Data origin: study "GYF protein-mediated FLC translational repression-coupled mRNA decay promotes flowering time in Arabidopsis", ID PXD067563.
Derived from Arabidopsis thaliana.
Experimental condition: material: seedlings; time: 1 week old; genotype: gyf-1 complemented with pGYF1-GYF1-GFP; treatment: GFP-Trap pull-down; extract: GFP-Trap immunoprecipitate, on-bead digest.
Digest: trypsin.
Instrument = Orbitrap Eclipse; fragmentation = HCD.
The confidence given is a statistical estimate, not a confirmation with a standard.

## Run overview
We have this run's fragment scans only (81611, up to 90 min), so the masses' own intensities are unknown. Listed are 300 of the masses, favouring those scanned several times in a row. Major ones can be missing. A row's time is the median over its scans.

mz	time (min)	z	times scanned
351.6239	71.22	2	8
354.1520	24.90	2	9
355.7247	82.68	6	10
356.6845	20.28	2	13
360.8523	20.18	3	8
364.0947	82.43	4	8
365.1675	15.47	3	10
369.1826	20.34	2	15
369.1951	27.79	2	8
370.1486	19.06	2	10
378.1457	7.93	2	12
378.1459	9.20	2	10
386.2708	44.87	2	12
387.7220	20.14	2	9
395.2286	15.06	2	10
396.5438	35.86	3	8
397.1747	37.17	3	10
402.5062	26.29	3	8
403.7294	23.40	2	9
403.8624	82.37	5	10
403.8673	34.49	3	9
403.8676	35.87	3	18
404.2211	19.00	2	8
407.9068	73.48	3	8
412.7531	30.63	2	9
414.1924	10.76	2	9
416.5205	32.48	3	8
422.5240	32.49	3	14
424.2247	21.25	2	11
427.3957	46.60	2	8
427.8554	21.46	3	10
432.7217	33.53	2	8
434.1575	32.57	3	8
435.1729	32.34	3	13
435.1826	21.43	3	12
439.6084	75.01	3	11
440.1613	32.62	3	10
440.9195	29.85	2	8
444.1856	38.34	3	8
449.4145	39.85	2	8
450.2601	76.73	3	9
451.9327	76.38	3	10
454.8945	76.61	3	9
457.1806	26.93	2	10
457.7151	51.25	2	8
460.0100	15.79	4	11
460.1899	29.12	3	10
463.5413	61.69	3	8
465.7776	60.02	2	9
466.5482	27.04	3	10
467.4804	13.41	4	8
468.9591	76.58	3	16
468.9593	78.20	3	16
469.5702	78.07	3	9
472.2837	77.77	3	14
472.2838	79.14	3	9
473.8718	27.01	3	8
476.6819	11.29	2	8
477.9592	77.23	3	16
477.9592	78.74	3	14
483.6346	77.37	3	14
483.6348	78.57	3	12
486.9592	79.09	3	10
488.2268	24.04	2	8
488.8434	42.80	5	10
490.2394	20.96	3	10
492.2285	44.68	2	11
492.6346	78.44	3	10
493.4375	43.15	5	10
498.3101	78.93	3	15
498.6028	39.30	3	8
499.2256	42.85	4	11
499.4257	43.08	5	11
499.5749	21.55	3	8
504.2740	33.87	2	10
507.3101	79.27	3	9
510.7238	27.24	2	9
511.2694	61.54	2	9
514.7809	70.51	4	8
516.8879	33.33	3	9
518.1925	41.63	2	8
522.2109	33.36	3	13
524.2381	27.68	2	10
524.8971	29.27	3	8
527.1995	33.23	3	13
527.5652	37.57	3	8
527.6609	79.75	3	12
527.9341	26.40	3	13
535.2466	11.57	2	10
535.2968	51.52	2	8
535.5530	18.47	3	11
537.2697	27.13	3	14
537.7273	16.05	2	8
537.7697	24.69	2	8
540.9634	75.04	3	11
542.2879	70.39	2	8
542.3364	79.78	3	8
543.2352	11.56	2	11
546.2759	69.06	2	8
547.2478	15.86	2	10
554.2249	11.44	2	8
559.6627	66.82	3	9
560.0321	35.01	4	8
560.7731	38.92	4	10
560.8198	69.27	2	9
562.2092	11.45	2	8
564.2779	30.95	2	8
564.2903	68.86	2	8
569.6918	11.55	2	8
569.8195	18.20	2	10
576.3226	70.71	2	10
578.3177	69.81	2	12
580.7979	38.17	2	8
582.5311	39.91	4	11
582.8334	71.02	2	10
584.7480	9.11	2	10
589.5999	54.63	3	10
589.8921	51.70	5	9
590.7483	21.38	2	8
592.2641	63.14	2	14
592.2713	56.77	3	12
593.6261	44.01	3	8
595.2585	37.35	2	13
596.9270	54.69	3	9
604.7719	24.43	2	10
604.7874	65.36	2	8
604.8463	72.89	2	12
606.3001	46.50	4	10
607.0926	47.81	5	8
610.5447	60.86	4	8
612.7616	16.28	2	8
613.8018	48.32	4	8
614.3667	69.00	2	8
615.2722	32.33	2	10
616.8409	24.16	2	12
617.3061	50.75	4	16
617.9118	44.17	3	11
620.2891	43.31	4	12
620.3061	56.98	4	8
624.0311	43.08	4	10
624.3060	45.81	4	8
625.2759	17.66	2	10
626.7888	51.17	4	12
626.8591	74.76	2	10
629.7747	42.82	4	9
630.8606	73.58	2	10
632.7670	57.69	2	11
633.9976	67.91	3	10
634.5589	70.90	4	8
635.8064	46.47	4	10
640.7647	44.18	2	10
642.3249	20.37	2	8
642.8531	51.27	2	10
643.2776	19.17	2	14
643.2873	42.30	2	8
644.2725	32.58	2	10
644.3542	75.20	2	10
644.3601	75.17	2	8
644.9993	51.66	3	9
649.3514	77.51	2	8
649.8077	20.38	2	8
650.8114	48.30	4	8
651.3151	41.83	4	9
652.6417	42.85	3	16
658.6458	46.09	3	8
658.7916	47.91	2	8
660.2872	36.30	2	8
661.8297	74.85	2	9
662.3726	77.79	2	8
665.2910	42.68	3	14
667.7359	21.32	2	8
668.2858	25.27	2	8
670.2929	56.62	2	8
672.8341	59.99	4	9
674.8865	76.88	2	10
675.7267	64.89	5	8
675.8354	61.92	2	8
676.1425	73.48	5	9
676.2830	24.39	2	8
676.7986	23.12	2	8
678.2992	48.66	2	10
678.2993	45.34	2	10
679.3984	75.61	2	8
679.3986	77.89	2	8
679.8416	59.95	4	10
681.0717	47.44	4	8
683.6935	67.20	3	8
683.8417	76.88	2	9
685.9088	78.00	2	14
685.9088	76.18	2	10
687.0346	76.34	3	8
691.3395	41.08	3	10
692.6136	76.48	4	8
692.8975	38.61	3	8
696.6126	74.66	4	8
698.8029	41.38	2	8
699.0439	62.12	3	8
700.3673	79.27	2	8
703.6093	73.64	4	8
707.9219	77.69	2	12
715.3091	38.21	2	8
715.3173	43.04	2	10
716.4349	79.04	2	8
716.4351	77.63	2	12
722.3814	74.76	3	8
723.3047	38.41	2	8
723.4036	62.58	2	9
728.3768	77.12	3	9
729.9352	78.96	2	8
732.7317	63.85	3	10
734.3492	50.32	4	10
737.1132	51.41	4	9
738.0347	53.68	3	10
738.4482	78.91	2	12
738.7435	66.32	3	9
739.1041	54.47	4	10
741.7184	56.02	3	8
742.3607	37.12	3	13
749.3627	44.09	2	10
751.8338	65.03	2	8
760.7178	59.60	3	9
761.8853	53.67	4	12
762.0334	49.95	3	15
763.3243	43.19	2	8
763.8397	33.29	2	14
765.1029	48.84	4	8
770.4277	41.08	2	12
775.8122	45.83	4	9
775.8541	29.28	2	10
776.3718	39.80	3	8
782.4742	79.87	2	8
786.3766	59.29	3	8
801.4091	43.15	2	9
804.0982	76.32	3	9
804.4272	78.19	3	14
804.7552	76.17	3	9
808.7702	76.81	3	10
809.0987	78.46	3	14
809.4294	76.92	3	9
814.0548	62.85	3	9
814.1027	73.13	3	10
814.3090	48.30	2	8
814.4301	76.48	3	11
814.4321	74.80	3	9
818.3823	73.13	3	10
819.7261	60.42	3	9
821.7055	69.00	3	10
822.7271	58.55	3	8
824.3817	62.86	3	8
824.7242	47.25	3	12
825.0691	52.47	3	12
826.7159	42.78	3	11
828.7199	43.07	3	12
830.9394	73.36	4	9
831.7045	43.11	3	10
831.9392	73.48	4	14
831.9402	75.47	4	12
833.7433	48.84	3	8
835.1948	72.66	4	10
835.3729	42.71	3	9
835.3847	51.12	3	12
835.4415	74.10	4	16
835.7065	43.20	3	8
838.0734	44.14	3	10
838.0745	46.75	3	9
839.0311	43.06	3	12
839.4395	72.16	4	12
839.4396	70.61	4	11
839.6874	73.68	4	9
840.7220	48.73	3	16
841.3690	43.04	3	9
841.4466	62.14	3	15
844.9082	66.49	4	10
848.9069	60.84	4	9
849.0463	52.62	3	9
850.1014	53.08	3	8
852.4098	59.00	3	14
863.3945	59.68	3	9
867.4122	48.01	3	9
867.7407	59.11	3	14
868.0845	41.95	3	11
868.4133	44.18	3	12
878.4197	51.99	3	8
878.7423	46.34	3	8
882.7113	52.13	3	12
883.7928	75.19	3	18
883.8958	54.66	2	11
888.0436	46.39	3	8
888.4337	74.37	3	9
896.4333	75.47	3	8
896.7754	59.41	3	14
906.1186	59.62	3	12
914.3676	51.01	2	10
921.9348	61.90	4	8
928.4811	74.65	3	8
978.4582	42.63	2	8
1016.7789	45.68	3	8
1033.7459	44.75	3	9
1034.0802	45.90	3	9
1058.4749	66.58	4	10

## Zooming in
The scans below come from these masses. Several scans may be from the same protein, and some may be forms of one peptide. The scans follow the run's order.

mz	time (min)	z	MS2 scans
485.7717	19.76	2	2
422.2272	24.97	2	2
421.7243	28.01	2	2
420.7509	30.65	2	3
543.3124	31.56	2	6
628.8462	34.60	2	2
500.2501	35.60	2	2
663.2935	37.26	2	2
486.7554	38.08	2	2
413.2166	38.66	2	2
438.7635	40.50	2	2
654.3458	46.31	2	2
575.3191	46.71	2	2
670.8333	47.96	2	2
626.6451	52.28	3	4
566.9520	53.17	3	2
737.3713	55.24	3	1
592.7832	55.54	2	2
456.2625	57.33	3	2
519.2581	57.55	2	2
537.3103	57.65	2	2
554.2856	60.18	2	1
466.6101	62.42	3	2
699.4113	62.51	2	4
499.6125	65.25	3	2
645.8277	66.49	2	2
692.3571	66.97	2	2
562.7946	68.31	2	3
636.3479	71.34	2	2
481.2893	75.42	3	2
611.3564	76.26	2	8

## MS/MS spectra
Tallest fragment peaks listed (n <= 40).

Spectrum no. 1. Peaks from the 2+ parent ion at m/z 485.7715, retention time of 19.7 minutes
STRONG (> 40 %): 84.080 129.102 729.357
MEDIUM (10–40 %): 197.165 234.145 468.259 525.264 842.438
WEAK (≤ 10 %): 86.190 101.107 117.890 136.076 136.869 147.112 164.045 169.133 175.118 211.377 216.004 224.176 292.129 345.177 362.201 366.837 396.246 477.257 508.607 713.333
First choice: KLGFYQSK
Estimated confidence: 99%
Protein: At5g52960 (MNB8.2, Q9LVV6)
Ions assigned: 84.080 (imm(K-NH3)), 129.102 (y1-H2O), 729.357 (y6), 842.438 (y7), 234.145 (y2), 525.264 (y4), 477.257 (precursor-NH3++), 136.076 (imm(Y)), 362.201 (y3), 101.107 (a1), 147.112 (y1), 345.177 (y3-NH3), 224.176 (b2-H2O)

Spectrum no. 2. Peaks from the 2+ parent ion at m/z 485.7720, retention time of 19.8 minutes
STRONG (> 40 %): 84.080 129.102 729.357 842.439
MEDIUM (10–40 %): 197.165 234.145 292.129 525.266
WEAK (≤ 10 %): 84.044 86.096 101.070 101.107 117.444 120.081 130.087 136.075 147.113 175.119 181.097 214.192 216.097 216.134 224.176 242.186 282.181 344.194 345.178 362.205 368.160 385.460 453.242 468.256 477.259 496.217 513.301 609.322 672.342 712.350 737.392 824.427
The same precursor as scan 1 and at about the same time. The peaks in common include that scan's y1, y2, y3, y4, y6 and y7.
First choice: KLGFYQSK
Estimated confidence: 99%
Protein: At5g52960 (MNB8.2, Q9LVV6)
Ions assigned: 84.080 (imm(K-NH3)), 129.102 (y1-H2O), 729.357 (y6), 842.439 (y7), 234.145 (y2), 525.266 (y4), 292.129 (int(YQ)), 477.259 (precursor-NH3++), 136.075 (imm(Y)), 362.205 (y3), 345.178 (y3-NH3), 224.176 (b2-H2O), 101.107 (a1), 147.113 (y1), 344.194 (y3-H2O), 86.096 (imm(L/I)), 368.160 (int(GFY)), 84.044 (imm(Q-NH3)), 824.427 (b7), 130.087 (y1-NH3), 120.081 (imm(F)), 216.134 (y2-H2O), 737.392 (b6), 242.186 (b2), 216.097 (int(QS)), 214.192 (a2), 282.181 (b3-NH3), 101.070 (imm(Q)), 496.217 (int(GFYQ))

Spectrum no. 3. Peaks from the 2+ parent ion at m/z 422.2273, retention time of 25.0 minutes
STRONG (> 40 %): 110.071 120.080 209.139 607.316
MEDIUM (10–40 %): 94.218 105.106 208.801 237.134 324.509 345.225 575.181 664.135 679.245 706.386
First choice: HVFDGLR
Estimated confidence: 90%
Protein: 16S rRNA processing protein RimM family (C24_LOCUS24707, A0A5S9YCN4)
Ions assigned: 110.071 (imm(H)), 209.139 (a2), 120.080 (imm(F)), 607.316 (y5), 345.225 (y3), 706.386 (y6), 237.134 (b2)

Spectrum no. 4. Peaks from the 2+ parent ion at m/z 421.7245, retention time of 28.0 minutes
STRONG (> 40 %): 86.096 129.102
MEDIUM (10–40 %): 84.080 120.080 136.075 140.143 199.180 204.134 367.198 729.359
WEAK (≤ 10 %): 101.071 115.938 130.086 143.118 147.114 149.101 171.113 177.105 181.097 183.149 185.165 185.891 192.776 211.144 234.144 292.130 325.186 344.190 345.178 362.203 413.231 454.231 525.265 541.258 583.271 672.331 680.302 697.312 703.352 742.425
Against scan 1, this peptide measures about 128.09 Da lighter. Recurring here: that scan's y1, y2, y3, y4 and y6.
First choice: LGFYQSK
Estimated confidence: 99%
Protein: At5g52960 (MNB8.2, Q9LVV6)
Ions assigned: 86.096 (imm(L/I)), 129.102 (y1-H2O), 84.080 (imm(K-NH3)), 120.080 (imm(F)), 729.359 (y6), 136.075 (imm(Y)), 292.130 (int(YQ)), 234.144 (y2), 672.331 (y5), 525.265 (y4), 344.190 (y3-H2O), 345.178 (y3-NH3), 143.118 (a2), 147.114 (y1), 171.113 (b2), 130.086 (y1-NH3), 362.203 (y3), 101.071 (imm(Q))

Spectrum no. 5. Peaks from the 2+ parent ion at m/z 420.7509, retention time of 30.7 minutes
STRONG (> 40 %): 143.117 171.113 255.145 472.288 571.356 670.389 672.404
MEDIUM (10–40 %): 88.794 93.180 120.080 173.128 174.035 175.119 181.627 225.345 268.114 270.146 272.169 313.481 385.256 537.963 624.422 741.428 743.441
First choice: no confident match

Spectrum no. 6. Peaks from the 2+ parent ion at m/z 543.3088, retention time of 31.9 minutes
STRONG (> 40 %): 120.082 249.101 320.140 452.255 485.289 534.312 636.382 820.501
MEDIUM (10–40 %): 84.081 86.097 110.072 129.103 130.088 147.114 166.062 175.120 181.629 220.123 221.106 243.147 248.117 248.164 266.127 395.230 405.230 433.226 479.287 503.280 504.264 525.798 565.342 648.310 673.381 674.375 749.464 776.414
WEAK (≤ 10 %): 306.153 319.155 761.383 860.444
First choice: QHALAIGFTK
Estimated confidence: 99%
Protein: PUA domain-containing protein (AN1_LOCUS987, A0A654E944)
Ions assigned: 534.312 (precursor-H2O++), 249.101 (b2-NH3), 820.501 (y8), 320.140 (b3-NH3), 452.255 (y4), 636.382 (y6), 120.082 (imm(F)), 749.464 (y7), 147.114 (y1), 248.117 (b2-H2O), 504.264 (b5-NH3), 248.164 (y2), 433.226 (b4-NH3), 86.097 (imm(L/I)), 479.287 (y9++), 565.342 (y5), 129.103 (y1-H2O), 110.072 (imm(H)), 674.375 (b7-NH3), 130.088 (y1-NH3), 673.381 (b7-H2O), 84.081 (imm(K-NH3)), 395.230 (y3), 503.280 (b5-H2O), 266.127 (b2), 319.155 (b3-H2O)

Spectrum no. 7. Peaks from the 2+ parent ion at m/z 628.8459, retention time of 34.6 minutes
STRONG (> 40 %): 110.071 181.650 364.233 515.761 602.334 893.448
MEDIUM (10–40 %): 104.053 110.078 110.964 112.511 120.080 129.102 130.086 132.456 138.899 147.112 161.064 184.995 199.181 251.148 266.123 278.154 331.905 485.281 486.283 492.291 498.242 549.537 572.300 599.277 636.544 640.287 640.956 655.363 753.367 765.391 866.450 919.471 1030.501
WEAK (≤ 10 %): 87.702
First choice: LLHQYPNIMK
Estimated confidence: 99%
Protein: PUA domain-containing protein (AN1_LOCUS987, A0A654E944)
Ions assigned: 515.761 (y8++), 110.071 (imm(H)), 602.334 (y5), 364.233 (b3), 893.448 (y7), 866.450 (b7), 492.291 (b4), 278.154 (y2), 765.391 (y6), 130.086 (y1-NH3), 1030.501 (y8), 147.112 (y1), 104.053 (imm(M)), 655.363 (b5), 266.123 (int(HQ)), 251.148 (int(LH)), 129.102 (y1-H2O), 572.300 (y9++), 199.181 (a2)

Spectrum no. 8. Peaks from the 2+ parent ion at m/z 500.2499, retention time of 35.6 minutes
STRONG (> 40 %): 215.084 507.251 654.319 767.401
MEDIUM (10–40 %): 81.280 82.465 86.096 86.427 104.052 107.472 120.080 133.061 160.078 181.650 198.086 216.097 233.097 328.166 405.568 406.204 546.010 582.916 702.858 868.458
First choice: MTLFTGSSR
Estimated confidence: 99%
Protein: Delta-1-pyrroline-5-carboxylate dehydrogenase 12A1, mitochondrial (ALDH12A1, Q8VZC3)
Ions assigned: 654.319 (y6), 507.251 (y5), 215.084 (b2-H2O), 767.401 (y7), 104.052 (imm(M)), 86.096 (imm(L/I)), 868.458 (y8), 120.080 (imm(F)), 328.166 (b3-H2O), 233.097 (b2), 406.204 (y4)

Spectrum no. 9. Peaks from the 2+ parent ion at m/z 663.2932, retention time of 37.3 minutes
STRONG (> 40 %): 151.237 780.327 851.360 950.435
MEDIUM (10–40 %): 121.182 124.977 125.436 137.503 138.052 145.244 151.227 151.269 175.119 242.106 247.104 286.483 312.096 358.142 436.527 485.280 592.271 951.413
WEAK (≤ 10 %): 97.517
First choice: none found

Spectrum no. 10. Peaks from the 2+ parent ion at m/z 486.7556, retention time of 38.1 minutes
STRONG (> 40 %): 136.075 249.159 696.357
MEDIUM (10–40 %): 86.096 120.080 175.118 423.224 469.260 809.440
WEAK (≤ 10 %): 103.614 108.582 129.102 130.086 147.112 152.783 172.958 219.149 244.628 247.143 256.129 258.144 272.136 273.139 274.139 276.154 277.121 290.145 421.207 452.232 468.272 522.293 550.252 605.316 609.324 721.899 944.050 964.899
First choice: YLSSVFEK
Estimated confidence: 99%
Protein: Proteasome assembly chaperone 2 (At3g18940, A0A5S9XDH9)
Ions assigned: 136.075 (imm(Y)), 249.159 (a2), 696.357 (y6), 86.096 (imm(L/I)), 809.440 (y7), 120.080 (imm(F)), 423.224 (y3), 276.154 (y2), 147.112 (y1), 609.324 (y5), 522.293 (y4), 274.139 (int(SSV)), 258.144 (y2-H2O), 129.102 (y1-H2O), 256.129 (int(SSV-H2O)), 219.149 (int(VF-CO)), 130.086 (y1-NH3), 421.207 (int(SSVF)), 247.143 (int(VF))

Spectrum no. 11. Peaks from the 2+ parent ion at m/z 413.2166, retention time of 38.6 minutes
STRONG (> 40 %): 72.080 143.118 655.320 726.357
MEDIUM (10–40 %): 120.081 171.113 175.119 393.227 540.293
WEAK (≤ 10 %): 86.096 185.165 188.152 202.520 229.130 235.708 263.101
First choice: VADFFAR
Estimated confidence: 99%
Protein: Delta-1-pyrroline-5-carboxylate dehydrogenase 12A1, mitochondrial (ALDH12A1, Q8VZC3)
Ions assigned: 72.080 (imm(V)), 726.357 (y6), 655.320 (y5), 143.118 (a2), 540.293 (y4), 175.119 (y1), 171.113 (b2), 120.081 (imm(F)), 393.227 (y3), 229.130 (y2-NH3), 263.101 (int(DF))

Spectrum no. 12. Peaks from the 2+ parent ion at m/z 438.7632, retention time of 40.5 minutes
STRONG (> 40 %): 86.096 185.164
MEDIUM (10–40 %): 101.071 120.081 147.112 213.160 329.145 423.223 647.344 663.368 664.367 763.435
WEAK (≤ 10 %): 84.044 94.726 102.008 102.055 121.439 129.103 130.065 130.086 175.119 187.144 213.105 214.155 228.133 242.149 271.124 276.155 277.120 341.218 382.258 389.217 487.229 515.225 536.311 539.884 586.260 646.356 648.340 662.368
First choice: IVQLFEK
Estimated confidence: 50%
Other candidates: LVQLFEK (prob. 50%)
Protein: Protease Do-like 8, chloroplastic (DEGP8, Q9LU10)
Ions assigned for the first candidate: 86.096 (imm(L/I)), 185.164 (a2), 664.367 (y5), 423.223 (y3), 647.344 (y5-NH3), 763.435 (y6), 213.160 (b2), 120.081 (imm(F)), 101.071 (imm(Q)), 147.112 (y1), 646.356 (y5-H2O), 84.044 (imm(E-H2O)), 341.218 (b3), 536.311 (y4), 102.055 (imm(E)), 242.149 (int(QL)), 214.155 (int(QL-CO)), 277.120 (int(FE)), 276.155 (y2), 130.086 (y1-NH3), 389.217 (int(QLF)), 228.133 (int(VQ)), 129.103 (y1-H2O)

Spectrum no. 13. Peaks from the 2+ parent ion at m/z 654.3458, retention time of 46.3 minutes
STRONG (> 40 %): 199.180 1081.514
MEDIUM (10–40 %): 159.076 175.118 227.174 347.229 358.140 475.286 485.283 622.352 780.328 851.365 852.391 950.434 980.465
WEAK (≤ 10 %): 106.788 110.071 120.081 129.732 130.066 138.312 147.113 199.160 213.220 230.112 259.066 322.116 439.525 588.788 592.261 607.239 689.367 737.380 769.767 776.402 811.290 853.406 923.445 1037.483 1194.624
First choice: IITGADDFGASLK
Estimated confidence: 99%
Protein: DNA damage-repair/toleration protein DRT102 (DRT102, Q05212)
Ions assigned: 199.180 (a2), 1081.514 (y11), 980.465 (y10), 227.174 (b2), 622.352 (y6), 475.286 (y5), 347.229 (y3), 159.076 (int(TG)), 923.445 (y9), 737.380 (y7), 230.112 (int(TGA)), 120.081 (imm(F)), 147.113 (y1)

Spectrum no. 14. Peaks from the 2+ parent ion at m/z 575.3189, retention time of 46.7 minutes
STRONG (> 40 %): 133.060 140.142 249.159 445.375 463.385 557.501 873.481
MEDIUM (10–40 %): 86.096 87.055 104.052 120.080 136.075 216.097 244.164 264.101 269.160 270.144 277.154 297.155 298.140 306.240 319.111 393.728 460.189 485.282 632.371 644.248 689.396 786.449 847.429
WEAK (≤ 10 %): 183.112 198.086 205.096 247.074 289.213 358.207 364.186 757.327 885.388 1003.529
First choice: YISPGPIQFK
Estimated confidence: 99%
Protein: Pyrophosphate--fructose 6-phosphate 1-phosphotransferase subunit beta 2 (PFP-BETA2, F4JGR5)
Ions assigned: 249.159 (a2), 873.481 (y8), 786.449 (y7), 120.080 (imm(F)), 136.075 (imm(Y)), 689.396 (y6), 86.096 (imm(L/I)), 393.728 (y7++), 277.154 (b2), 632.371 (y5), 1003.529 (b9), 364.186 (b3)

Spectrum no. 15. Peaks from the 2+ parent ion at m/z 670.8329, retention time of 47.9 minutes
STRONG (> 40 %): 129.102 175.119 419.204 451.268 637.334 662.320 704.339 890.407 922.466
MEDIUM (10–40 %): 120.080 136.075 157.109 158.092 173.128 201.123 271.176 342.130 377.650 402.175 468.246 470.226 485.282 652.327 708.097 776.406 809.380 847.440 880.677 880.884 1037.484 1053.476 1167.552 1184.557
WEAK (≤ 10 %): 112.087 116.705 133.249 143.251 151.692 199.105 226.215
First choice: RFDLGDADYLR
Estimated confidence: 99%
Protein: 1,4-alpha-glucan-branching enzyme 2-2, chloroplastic/amyloplastic (SBE2.2, Q9LZS3)
Ions assigned: 890.407 (b8), 451.268 (y3), 175.119 (y1), 662.320 (precursor-NH3++), 419.204 (b3), 704.339 (b6), 922.466 (y8), 637.334 (y5), 136.075 (imm(Y)), 1053.476 (b9), 1184.557 (y10), 1037.484 (y9), 271.176 (y2-NH3), 157.109 (y1-H2O), 158.092 (y1-NH3), 1167.552 (y10-NH3), 809.380 (y7), 120.080 (imm(F)), 402.175 (b3-NH3), 112.087 (imm(R-NH3))

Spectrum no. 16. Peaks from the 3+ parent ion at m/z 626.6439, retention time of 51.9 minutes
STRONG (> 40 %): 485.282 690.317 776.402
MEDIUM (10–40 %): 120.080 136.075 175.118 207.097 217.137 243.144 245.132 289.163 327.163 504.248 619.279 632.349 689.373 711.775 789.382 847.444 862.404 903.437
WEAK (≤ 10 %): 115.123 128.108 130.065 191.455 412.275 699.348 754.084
First choice: MIQPQTYLNVADNSGAR
Estimated confidence: 99%
Protein: Large ribosomal subunit protein uL14c (rpl14, P56792)
Ions assigned: 690.317 (y7), 619.279 (y6), 136.075 (imm(Y)), 217.137 (a2), 504.248 (y5), 789.382 (y8), 862.404 (b7), 245.132 (b2), 175.118 (y1), 903.437 (y9), 327.163 (int(PQT)), 699.348 (b6)

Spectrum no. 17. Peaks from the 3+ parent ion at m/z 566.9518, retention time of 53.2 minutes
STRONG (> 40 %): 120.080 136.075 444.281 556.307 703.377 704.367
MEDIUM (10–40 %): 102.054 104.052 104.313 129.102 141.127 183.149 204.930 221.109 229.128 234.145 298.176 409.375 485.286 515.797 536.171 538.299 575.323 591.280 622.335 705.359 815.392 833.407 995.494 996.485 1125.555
First choice: KGLQEFYEEMPISK
Estimated confidence: 99%
Protein: Alpha-amylase 3, chloroplastic (AMY3, Q94A41)
Ions assigned: 136.075 (imm(Y)), 444.281 (y4), 120.080 (imm(F)), 703.377 (b6), 704.367 (y6), 556.307 (b5), 575.323 (y5), 833.407 (y7), 234.145 (y2), 815.392 (y7-H2O), 995.494 (b8), 102.054 (imm(E)), 298.176 (int(PIS)), 996.485 (y8), 538.299 (b5-H2O), 129.102 (y1-H2O), 104.052 (imm(M))

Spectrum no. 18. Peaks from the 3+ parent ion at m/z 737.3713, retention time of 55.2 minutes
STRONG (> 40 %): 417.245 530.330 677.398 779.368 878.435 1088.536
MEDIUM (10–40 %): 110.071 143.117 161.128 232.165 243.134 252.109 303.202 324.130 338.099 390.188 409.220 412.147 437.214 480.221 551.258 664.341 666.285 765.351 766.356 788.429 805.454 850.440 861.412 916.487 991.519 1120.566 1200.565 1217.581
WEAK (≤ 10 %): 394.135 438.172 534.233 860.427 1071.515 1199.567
First choice: FLNALETM[+15.9949]GGADQLAKDVGSR as its M+1 isotope
Estimated confidence: 25%
Other candidates: ERSVAQSENRAMPQLYSSR as its M+1 isotope (prob. 10%)
Protein: Phosphoglucan, water dikinase, chloroplastic (GWD3, Q6ZY51), if the peptide is right
Ions assigned for the first candidate: -

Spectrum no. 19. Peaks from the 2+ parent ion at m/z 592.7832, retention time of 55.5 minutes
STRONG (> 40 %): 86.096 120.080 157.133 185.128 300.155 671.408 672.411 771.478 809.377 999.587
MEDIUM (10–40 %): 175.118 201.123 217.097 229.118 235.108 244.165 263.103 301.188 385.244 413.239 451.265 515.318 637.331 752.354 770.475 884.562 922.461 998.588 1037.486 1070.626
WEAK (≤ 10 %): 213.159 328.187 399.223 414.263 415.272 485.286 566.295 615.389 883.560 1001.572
Compared with scan 15, this peptide measures about 156.10 Da lighter. The peaks in common include that scan's y1, y3, y5, y7, y8 and y9. Moved by the same mass: scan 15's b3 to 263.103 (b2 here).
First choice: FDLGDADYLR
Estimated confidence: 99%
Protein: 1,4-alpha-glucan-branching enzyme 2-2, chloroplastic/amyloplastic (SBE2.2, Q9LZS3)
Ions assigned: 809.377 (y7), 86.096 (imm(L/I)), 120.080 (imm(F)), 922.461 (y8), 263.103 (b2), 637.331 (y5), 235.108 (a2), 752.354 (y6), 1037.486 (y9), 451.265 (y3), 175.118 (y1), 566.295 (y4)
Likely co-fragmented peptide: LADLVGVTLGPK [z=2] - 185.128 (b2), 244.165 (y2), 300.155 (b3), 301.188 (y3), 413.239 (b4), 515.318 (y5), 671.408 (y7), 770.475 (y8), 883.560 (y9), 998.588 (y10)

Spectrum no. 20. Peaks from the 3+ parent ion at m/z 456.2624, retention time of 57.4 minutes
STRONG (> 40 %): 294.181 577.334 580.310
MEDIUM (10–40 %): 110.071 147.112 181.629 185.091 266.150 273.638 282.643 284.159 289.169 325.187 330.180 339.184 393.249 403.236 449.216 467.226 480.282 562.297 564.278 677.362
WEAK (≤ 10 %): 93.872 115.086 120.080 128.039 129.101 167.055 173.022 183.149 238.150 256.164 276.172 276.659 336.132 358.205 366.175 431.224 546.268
First choice: IDHTLPLPSVFK
Estimated confidence: 99%
Protein: Pyrophosphate--fructose 6-phosphate 1-phosphotransferase subunit beta 2 (PFP-BETA2, F4JGR5)
Ions assigned: 577.334 (y5), 294.181 (y2), 580.310 (b5), 562.297 (b5-H2O), 284.159 (int(PSV)), 289.169 (y5++), 467.226 (b4), 266.150 (int(PSV-H2O)), 480.282 (y4), 449.216 (b4-H2O), 330.180 (b6-H2O++), 185.091 (int(PS)), 393.249 (y3), 339.184 (b6++), 147.112 (y1), 677.362 (b6), 110.071 (imm(H)), 366.175 (b3), 120.080 (imm(F)), 129.101 (y1-H2O), 276.172 (y2-H2O)

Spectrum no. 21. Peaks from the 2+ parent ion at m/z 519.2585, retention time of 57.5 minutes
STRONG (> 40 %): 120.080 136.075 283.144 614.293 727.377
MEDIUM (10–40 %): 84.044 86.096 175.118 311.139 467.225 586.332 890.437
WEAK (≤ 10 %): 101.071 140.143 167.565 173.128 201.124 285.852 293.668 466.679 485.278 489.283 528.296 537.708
First choice: FYLFYER
Estimated confidence: 99%
Protein: Probable sucrose-phosphatase 3b (SPP3B, Q93XN8) (or a close relative)
Ions assigned: 727.377 (y5), 120.080 (imm(F)), 283.144 (a2), 136.075 (imm(Y)), 614.293 (y4), 311.139 (b2), 890.437 (y6), 86.096 (imm(L/I)), 175.118 (y1), 467.225 (y3), 84.044 (imm(E-H2O))

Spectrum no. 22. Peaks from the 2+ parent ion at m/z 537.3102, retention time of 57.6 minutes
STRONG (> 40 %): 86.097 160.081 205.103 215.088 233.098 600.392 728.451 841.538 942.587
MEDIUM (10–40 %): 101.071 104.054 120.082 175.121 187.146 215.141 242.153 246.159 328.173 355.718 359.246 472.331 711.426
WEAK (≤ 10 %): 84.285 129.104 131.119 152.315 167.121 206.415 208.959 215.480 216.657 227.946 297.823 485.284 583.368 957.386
First choice: MTLQQILAR
Estimated confidence: 99%
Protein: Zeaxanthin epoxidase, chloroplastic (ZEP, Q9FGC7)
Ions assigned: 728.451 (y6), 600.392 (y5), 841.538 (y7), 86.097 (imm(L/I)), 205.103 (a2), 942.587 (y8), 215.088 (b2-H2O), 233.098 (b2), 104.054 (imm(M)), 472.331 (y4), 175.121 (y1), 328.173 (b3-H2O), 359.246 (y3), 242.153 (int(LQ)), 246.159 (y2), 711.426 (y6-NH3), 187.146 (int(TL-CO)), 101.071 (imm(Q)), 215.141 (int(TL)), 583.368 (y5-NH3)

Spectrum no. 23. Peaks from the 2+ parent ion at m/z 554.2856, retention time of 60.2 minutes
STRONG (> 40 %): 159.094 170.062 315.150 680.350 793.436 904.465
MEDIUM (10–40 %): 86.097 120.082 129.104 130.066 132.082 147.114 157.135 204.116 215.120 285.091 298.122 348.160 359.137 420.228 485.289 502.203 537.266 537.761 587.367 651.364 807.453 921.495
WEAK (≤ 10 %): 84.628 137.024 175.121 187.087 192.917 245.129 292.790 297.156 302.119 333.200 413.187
First choice: WQIPYSWK
Estimated confidence: 99%
Protein: Proteasome assembly chaperone 2 (At3g18940, A0A5S9XDH9)
Ions assigned: 159.094 (imm(W)), 680.350 (y5), 315.150 (b2), 793.436 (y6), 904.465 (y7-NH3), 298.122 (b2-NH3), 86.097 (imm(L/I)), 420.228 (y3), 129.104 (y1-H2O), 348.160 (int(PYS)), 147.114 (y1), 921.495 (y7), 333.200 (y2)

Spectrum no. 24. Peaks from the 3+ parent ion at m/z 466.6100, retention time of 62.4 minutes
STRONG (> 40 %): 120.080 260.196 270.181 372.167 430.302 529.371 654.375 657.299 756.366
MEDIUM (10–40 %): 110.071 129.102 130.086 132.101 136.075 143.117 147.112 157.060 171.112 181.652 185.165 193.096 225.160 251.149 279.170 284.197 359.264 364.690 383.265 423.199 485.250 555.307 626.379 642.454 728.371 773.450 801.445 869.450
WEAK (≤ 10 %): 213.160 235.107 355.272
First choice: YAHIGDVIVAVIK
Estimated confidence: 99%
Protein: Large ribosomal subunit protein uL14c (rpl14, P56792)
Ions assigned: 529.371 (y5), 756.366 (b7), 657.299 (b6), 430.302 (y4), 260.196 (y2), 372.167 (b3), 270.181 (int(VAV)), 147.112 (y1), 171.112 (int(IG)), 136.075 (imm(Y)), 728.371 (a7), 423.199 (int(HIGD)), 869.450 (b8), 642.454 (y6), 284.197 (int(IVA)), 485.250 (b4), 359.264 (y3), 185.165 (int(VI-CO)), 129.102 (y1-H2O), 110.071 (imm(H)), 251.149 (int(HI)), 143.117 (int(IG-CO)), 383.265 (int(VIVA)), 130.086 (y1-NH3), 235.107 (b2), 213.160 (int(VI))

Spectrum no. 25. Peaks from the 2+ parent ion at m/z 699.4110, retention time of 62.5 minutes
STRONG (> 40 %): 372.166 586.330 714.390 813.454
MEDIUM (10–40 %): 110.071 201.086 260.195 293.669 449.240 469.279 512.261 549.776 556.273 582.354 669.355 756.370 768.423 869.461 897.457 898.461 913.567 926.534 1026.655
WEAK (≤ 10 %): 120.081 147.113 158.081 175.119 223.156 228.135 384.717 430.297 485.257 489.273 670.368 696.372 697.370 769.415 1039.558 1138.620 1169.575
The same neutral mass as scan 24, at another charge and at about the same time. Shared peaks include that scan's b3, b4, b7, b8, y1, y2 and y4.
First choice: YAHIGDVIVAVIK
Estimated confidence: 99%
Protein: Large ribosomal subunit protein uL14c (rpl14, P56792)
Ions assigned: 372.166 (b3), 913.567 (y9), 110.071 (imm(H)), 756.370 (b7), 260.195 (y2), 1026.655 (y10), 869.461 (b8), 582.354 (y11++), 147.113 (y1), 485.257 (b4), 1138.620 (b11), 1039.558 (b10), 430.297 (y4)

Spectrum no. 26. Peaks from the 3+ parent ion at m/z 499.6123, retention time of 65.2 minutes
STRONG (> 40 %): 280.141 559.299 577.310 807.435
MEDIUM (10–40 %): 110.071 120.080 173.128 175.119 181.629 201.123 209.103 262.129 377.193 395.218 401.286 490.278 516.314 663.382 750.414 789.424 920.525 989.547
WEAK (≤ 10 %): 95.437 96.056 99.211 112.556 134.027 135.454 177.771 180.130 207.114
First choice: HAAPISLGSFDLLR
Estimated confidence: 99%
Protein: Alcohol dehydrogenase-like 1 (At1g22430, Q9SK86)
Ions assigned: 807.435 (y7), 559.299 (b6-H2O), 280.141 (b3), 577.310 (b6), 516.314 (y4), 401.286 (y3), 750.414 (y6), 663.382 (y5), 209.103 (b2), 789.424 (y7-H2O), 120.080 (imm(F)), 490.278 (b5), 173.128 (int(IS-CO)), 175.119 (y1), 377.193 (b4), 201.123 (int(IS)), 262.129 (b3-H2O), 110.071 (imm(H)), 989.547 (y9-H2O), 920.525 (y8), 395.218 (y7-H2O++)

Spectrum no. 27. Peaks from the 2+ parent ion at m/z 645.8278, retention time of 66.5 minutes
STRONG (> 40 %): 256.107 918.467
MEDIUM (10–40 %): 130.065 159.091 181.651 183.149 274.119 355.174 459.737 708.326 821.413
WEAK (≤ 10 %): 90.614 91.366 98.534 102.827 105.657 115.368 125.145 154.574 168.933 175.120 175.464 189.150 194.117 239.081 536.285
First choice: WSVPLGDDVFR
Estimated confidence: 99%
Protein: 21.7 kDa class VI heat shock protein (HSP21.7, Q9FIT9)
Ions assigned: 918.467 (y8), 256.107 (b2-H2O), 459.737 (y8++), 708.326 (y6), 355.174 (b3-H2O), 159.091 (imm(W)), 821.413 (y7), 274.119 (b2), 536.285 (y4), 175.120 (y1)

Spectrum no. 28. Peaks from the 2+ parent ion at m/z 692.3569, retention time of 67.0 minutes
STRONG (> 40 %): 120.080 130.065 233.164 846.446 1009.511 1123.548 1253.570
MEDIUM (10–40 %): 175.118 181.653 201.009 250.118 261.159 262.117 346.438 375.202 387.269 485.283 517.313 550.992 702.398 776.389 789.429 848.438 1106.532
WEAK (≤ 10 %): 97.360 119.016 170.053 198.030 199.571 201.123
First choice: LFNYGSWEVLR
Estimated confidence: 99%
Protein: 1,4-alpha-glucan-branching enzyme 2-2, chloroplastic/amyloplastic (SBE2.2, Q9LZS3) (or a close relative)
Ions assigned: 846.446 (y7), 1123.548 (y9), 233.164 (a2), 1009.511 (y8), 120.080 (imm(F)), 261.159 (b2), 375.202 (b3), 175.118 (y1), 702.398 (y5), 262.117 (int(FN)), 387.269 (y3), 789.429 (y6), 1106.532 (y9-NH3)

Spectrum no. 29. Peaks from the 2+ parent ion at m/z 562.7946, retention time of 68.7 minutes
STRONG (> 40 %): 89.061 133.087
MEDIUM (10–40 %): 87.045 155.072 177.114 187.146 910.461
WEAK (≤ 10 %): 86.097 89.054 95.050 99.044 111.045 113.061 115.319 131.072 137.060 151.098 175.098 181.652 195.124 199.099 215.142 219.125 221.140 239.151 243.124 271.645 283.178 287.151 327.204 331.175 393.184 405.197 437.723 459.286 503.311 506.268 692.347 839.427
First choice: TIAFWLMDK
Estimated confidence: 99%
Protein: 1,4-alpha-glucan-branching enzyme 2-2, chloroplastic/amyloplastic (SBE2.2, Q9LZS3) (or a close relative)
Ions assigned: 187.146 (a2), 910.461 (y7), 215.142 (b2), 86.097 (imm(L/I)), 393.184 (y3), 839.427 (y6), 506.268 (y4), 692.347 (y5)

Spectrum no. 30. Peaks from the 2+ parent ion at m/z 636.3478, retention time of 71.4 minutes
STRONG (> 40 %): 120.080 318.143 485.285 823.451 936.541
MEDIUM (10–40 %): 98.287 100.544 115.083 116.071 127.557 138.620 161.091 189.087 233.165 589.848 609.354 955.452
First choice: STFLDVYSVLK
Estimated confidence: 90%
Protein: Farnesyl pyrophosphate synthase 2 (FPS2, Q43315)
Ions assigned: 120.080 (imm(F)), 823.451 (y7), 936.541 (y8), 318.143 (b3-H2O), 609.354 (y5), 189.087 (b2), 161.091 (a2)

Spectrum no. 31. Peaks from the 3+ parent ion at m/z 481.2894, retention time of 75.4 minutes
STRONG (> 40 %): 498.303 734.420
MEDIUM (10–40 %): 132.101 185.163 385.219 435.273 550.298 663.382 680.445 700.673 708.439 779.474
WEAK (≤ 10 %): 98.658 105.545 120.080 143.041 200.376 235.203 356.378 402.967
First choice: RIDLPIAIDFIR
Estimated confidence: 99%
Protein: Hypoxanthine phosphoribosyltransferase (HGPT, F4IA25)
Ions assigned: 498.303 (b4), 734.420 (y6), 550.298 (y4), 663.382 (y5), 708.439 (b6), 385.219 (b3), 779.474 (b7), 435.273 (y3), 680.445 (a6), 120.080 (imm(F))

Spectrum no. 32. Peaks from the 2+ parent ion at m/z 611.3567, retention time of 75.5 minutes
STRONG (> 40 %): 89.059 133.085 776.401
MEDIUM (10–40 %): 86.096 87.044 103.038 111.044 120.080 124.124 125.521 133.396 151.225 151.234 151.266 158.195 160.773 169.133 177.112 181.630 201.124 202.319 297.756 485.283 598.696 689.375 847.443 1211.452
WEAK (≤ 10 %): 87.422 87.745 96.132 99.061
First choice: no reliable match

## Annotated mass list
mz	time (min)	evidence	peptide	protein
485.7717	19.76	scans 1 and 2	KLGFYQSK	MNB8.2
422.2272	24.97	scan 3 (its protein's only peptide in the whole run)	HVFDGLR	16S rRNA processing protein RimM family (A0A5S9YCN4) (rests on one peptide)
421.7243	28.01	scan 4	LGFYQSK	MNB8.2
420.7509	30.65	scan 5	unknown	-
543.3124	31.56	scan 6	QHALAIGFTK	PUA domain-containing protein (A0A654E944)
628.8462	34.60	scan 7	LLHQYPNIMK	PUA domain-containing protein (A0A654E944)
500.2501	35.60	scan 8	MTLFTGSSR	ALDH12A1
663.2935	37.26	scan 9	unknown	-
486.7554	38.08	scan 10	YLSSVFEK	Proteasome assembly chaperone 2 (A0A5S9XDH9)
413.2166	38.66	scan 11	VADFFAR	ALDH12A1
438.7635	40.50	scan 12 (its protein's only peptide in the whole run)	IVQLFEK (I or L uncertain)	DEGP8 (rests on one peptide)
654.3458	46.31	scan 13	IITGADDFGASLK	DRT102
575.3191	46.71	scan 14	YISPGPIQFK	PFP-BETA2
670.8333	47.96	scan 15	RFDLGDADYLR	SBE2.2
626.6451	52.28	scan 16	MIQPQTYLNVADNSGAR	rpl14
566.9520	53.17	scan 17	KGLQEFYEEMPISK	AMY3
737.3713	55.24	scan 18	FLNALETM[+15.9949]GGADQLAKDVGSR as its M+1 isotope (only a guess)	GWD3, if the peptide is right
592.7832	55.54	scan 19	FDLGDADYLR	SBE2.2
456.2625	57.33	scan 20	IDHTLPLPSVFK	PFP-BETA2
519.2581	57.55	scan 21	FYLFYER	SPP3B (or a close relative)
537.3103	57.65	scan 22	MTLQQILAR	ZEP
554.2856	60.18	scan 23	WQIPYSWK	Proteasome assembly chaperone 2 (A0A5S9XDH9)
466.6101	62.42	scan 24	YAHIGDVIVAVIK	rpl14
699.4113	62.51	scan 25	YAHIGDVIVAVIK	rpl14
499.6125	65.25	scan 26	HAAPISLGSFDLLR	At1g22430
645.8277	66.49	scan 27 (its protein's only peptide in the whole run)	WSVPLGDDVFR	HSP21.7 (rests on one peptide)
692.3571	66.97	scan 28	LFNYGSWEVLR	SBE2.2 (or a close relative)
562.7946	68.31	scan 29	TIAFWLMDK	SBE2.2 (or a close relative)
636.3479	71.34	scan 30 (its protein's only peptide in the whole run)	STFLDVYSVLK	FPS2 (rests on one peptide)
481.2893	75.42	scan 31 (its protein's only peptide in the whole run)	RIDLPIAIDFIR	HGPT (rests on one peptide)
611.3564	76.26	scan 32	unknown	-

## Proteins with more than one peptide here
- Scans 1, 2 and 4: 2 peptides of At5g52960 (MNB8.2, Q9LVV6). These scans cover residues 102-109 of its 170 residues.
- Scans 6 and 7: 2 peptides of PUA domain-containing protein (AN1_LOCUS987, A0A654E944). These scans cover residues 83-92 and 140-149 of its 195 residues.
- Scans 8 and 11: 2 peptides of Delta-1-pyrroline-5-carboxylate dehydrogenase 12A1, mitochondrial (ALDH12A1, Q8VZC3). These scans cover residues 134-140 and 277-285 of its 556 residues.
- Scans 10 and 23: 2 peptides of Proteasome assembly chaperone 2 (At3g18940, A0A5S9XDH9). These scans cover residues 174-181 and 262-269 of its 281 residues.
- Scans 14 and 20: 2 peptides of Pyrophosphate--fructose 6-phosphate 1-phosphotransferase subunit beta 2 (PFP-BETA2, F4JGR5). These scans cover residues 38-49 and 541-550 of its 569 residues.
- Scans 15, 19, 28 and 29: 4 peptides of 1,4-alpha-glucan-branching enzyme 2-2, chloroplastic/amyloplastic (SBE2.2, Q9LZS3). These scans cover residues 420-430, 582-590 and 670-680 of its 805 residues. 2 of the peptides could also come from a close relative.
- Scans 16, 24 and 25: 2 peptides of Large ribosomal subunit protein uL14c (rpl14, P56792). These scans cover residues 1-17 and 32-44 of its 122 residues.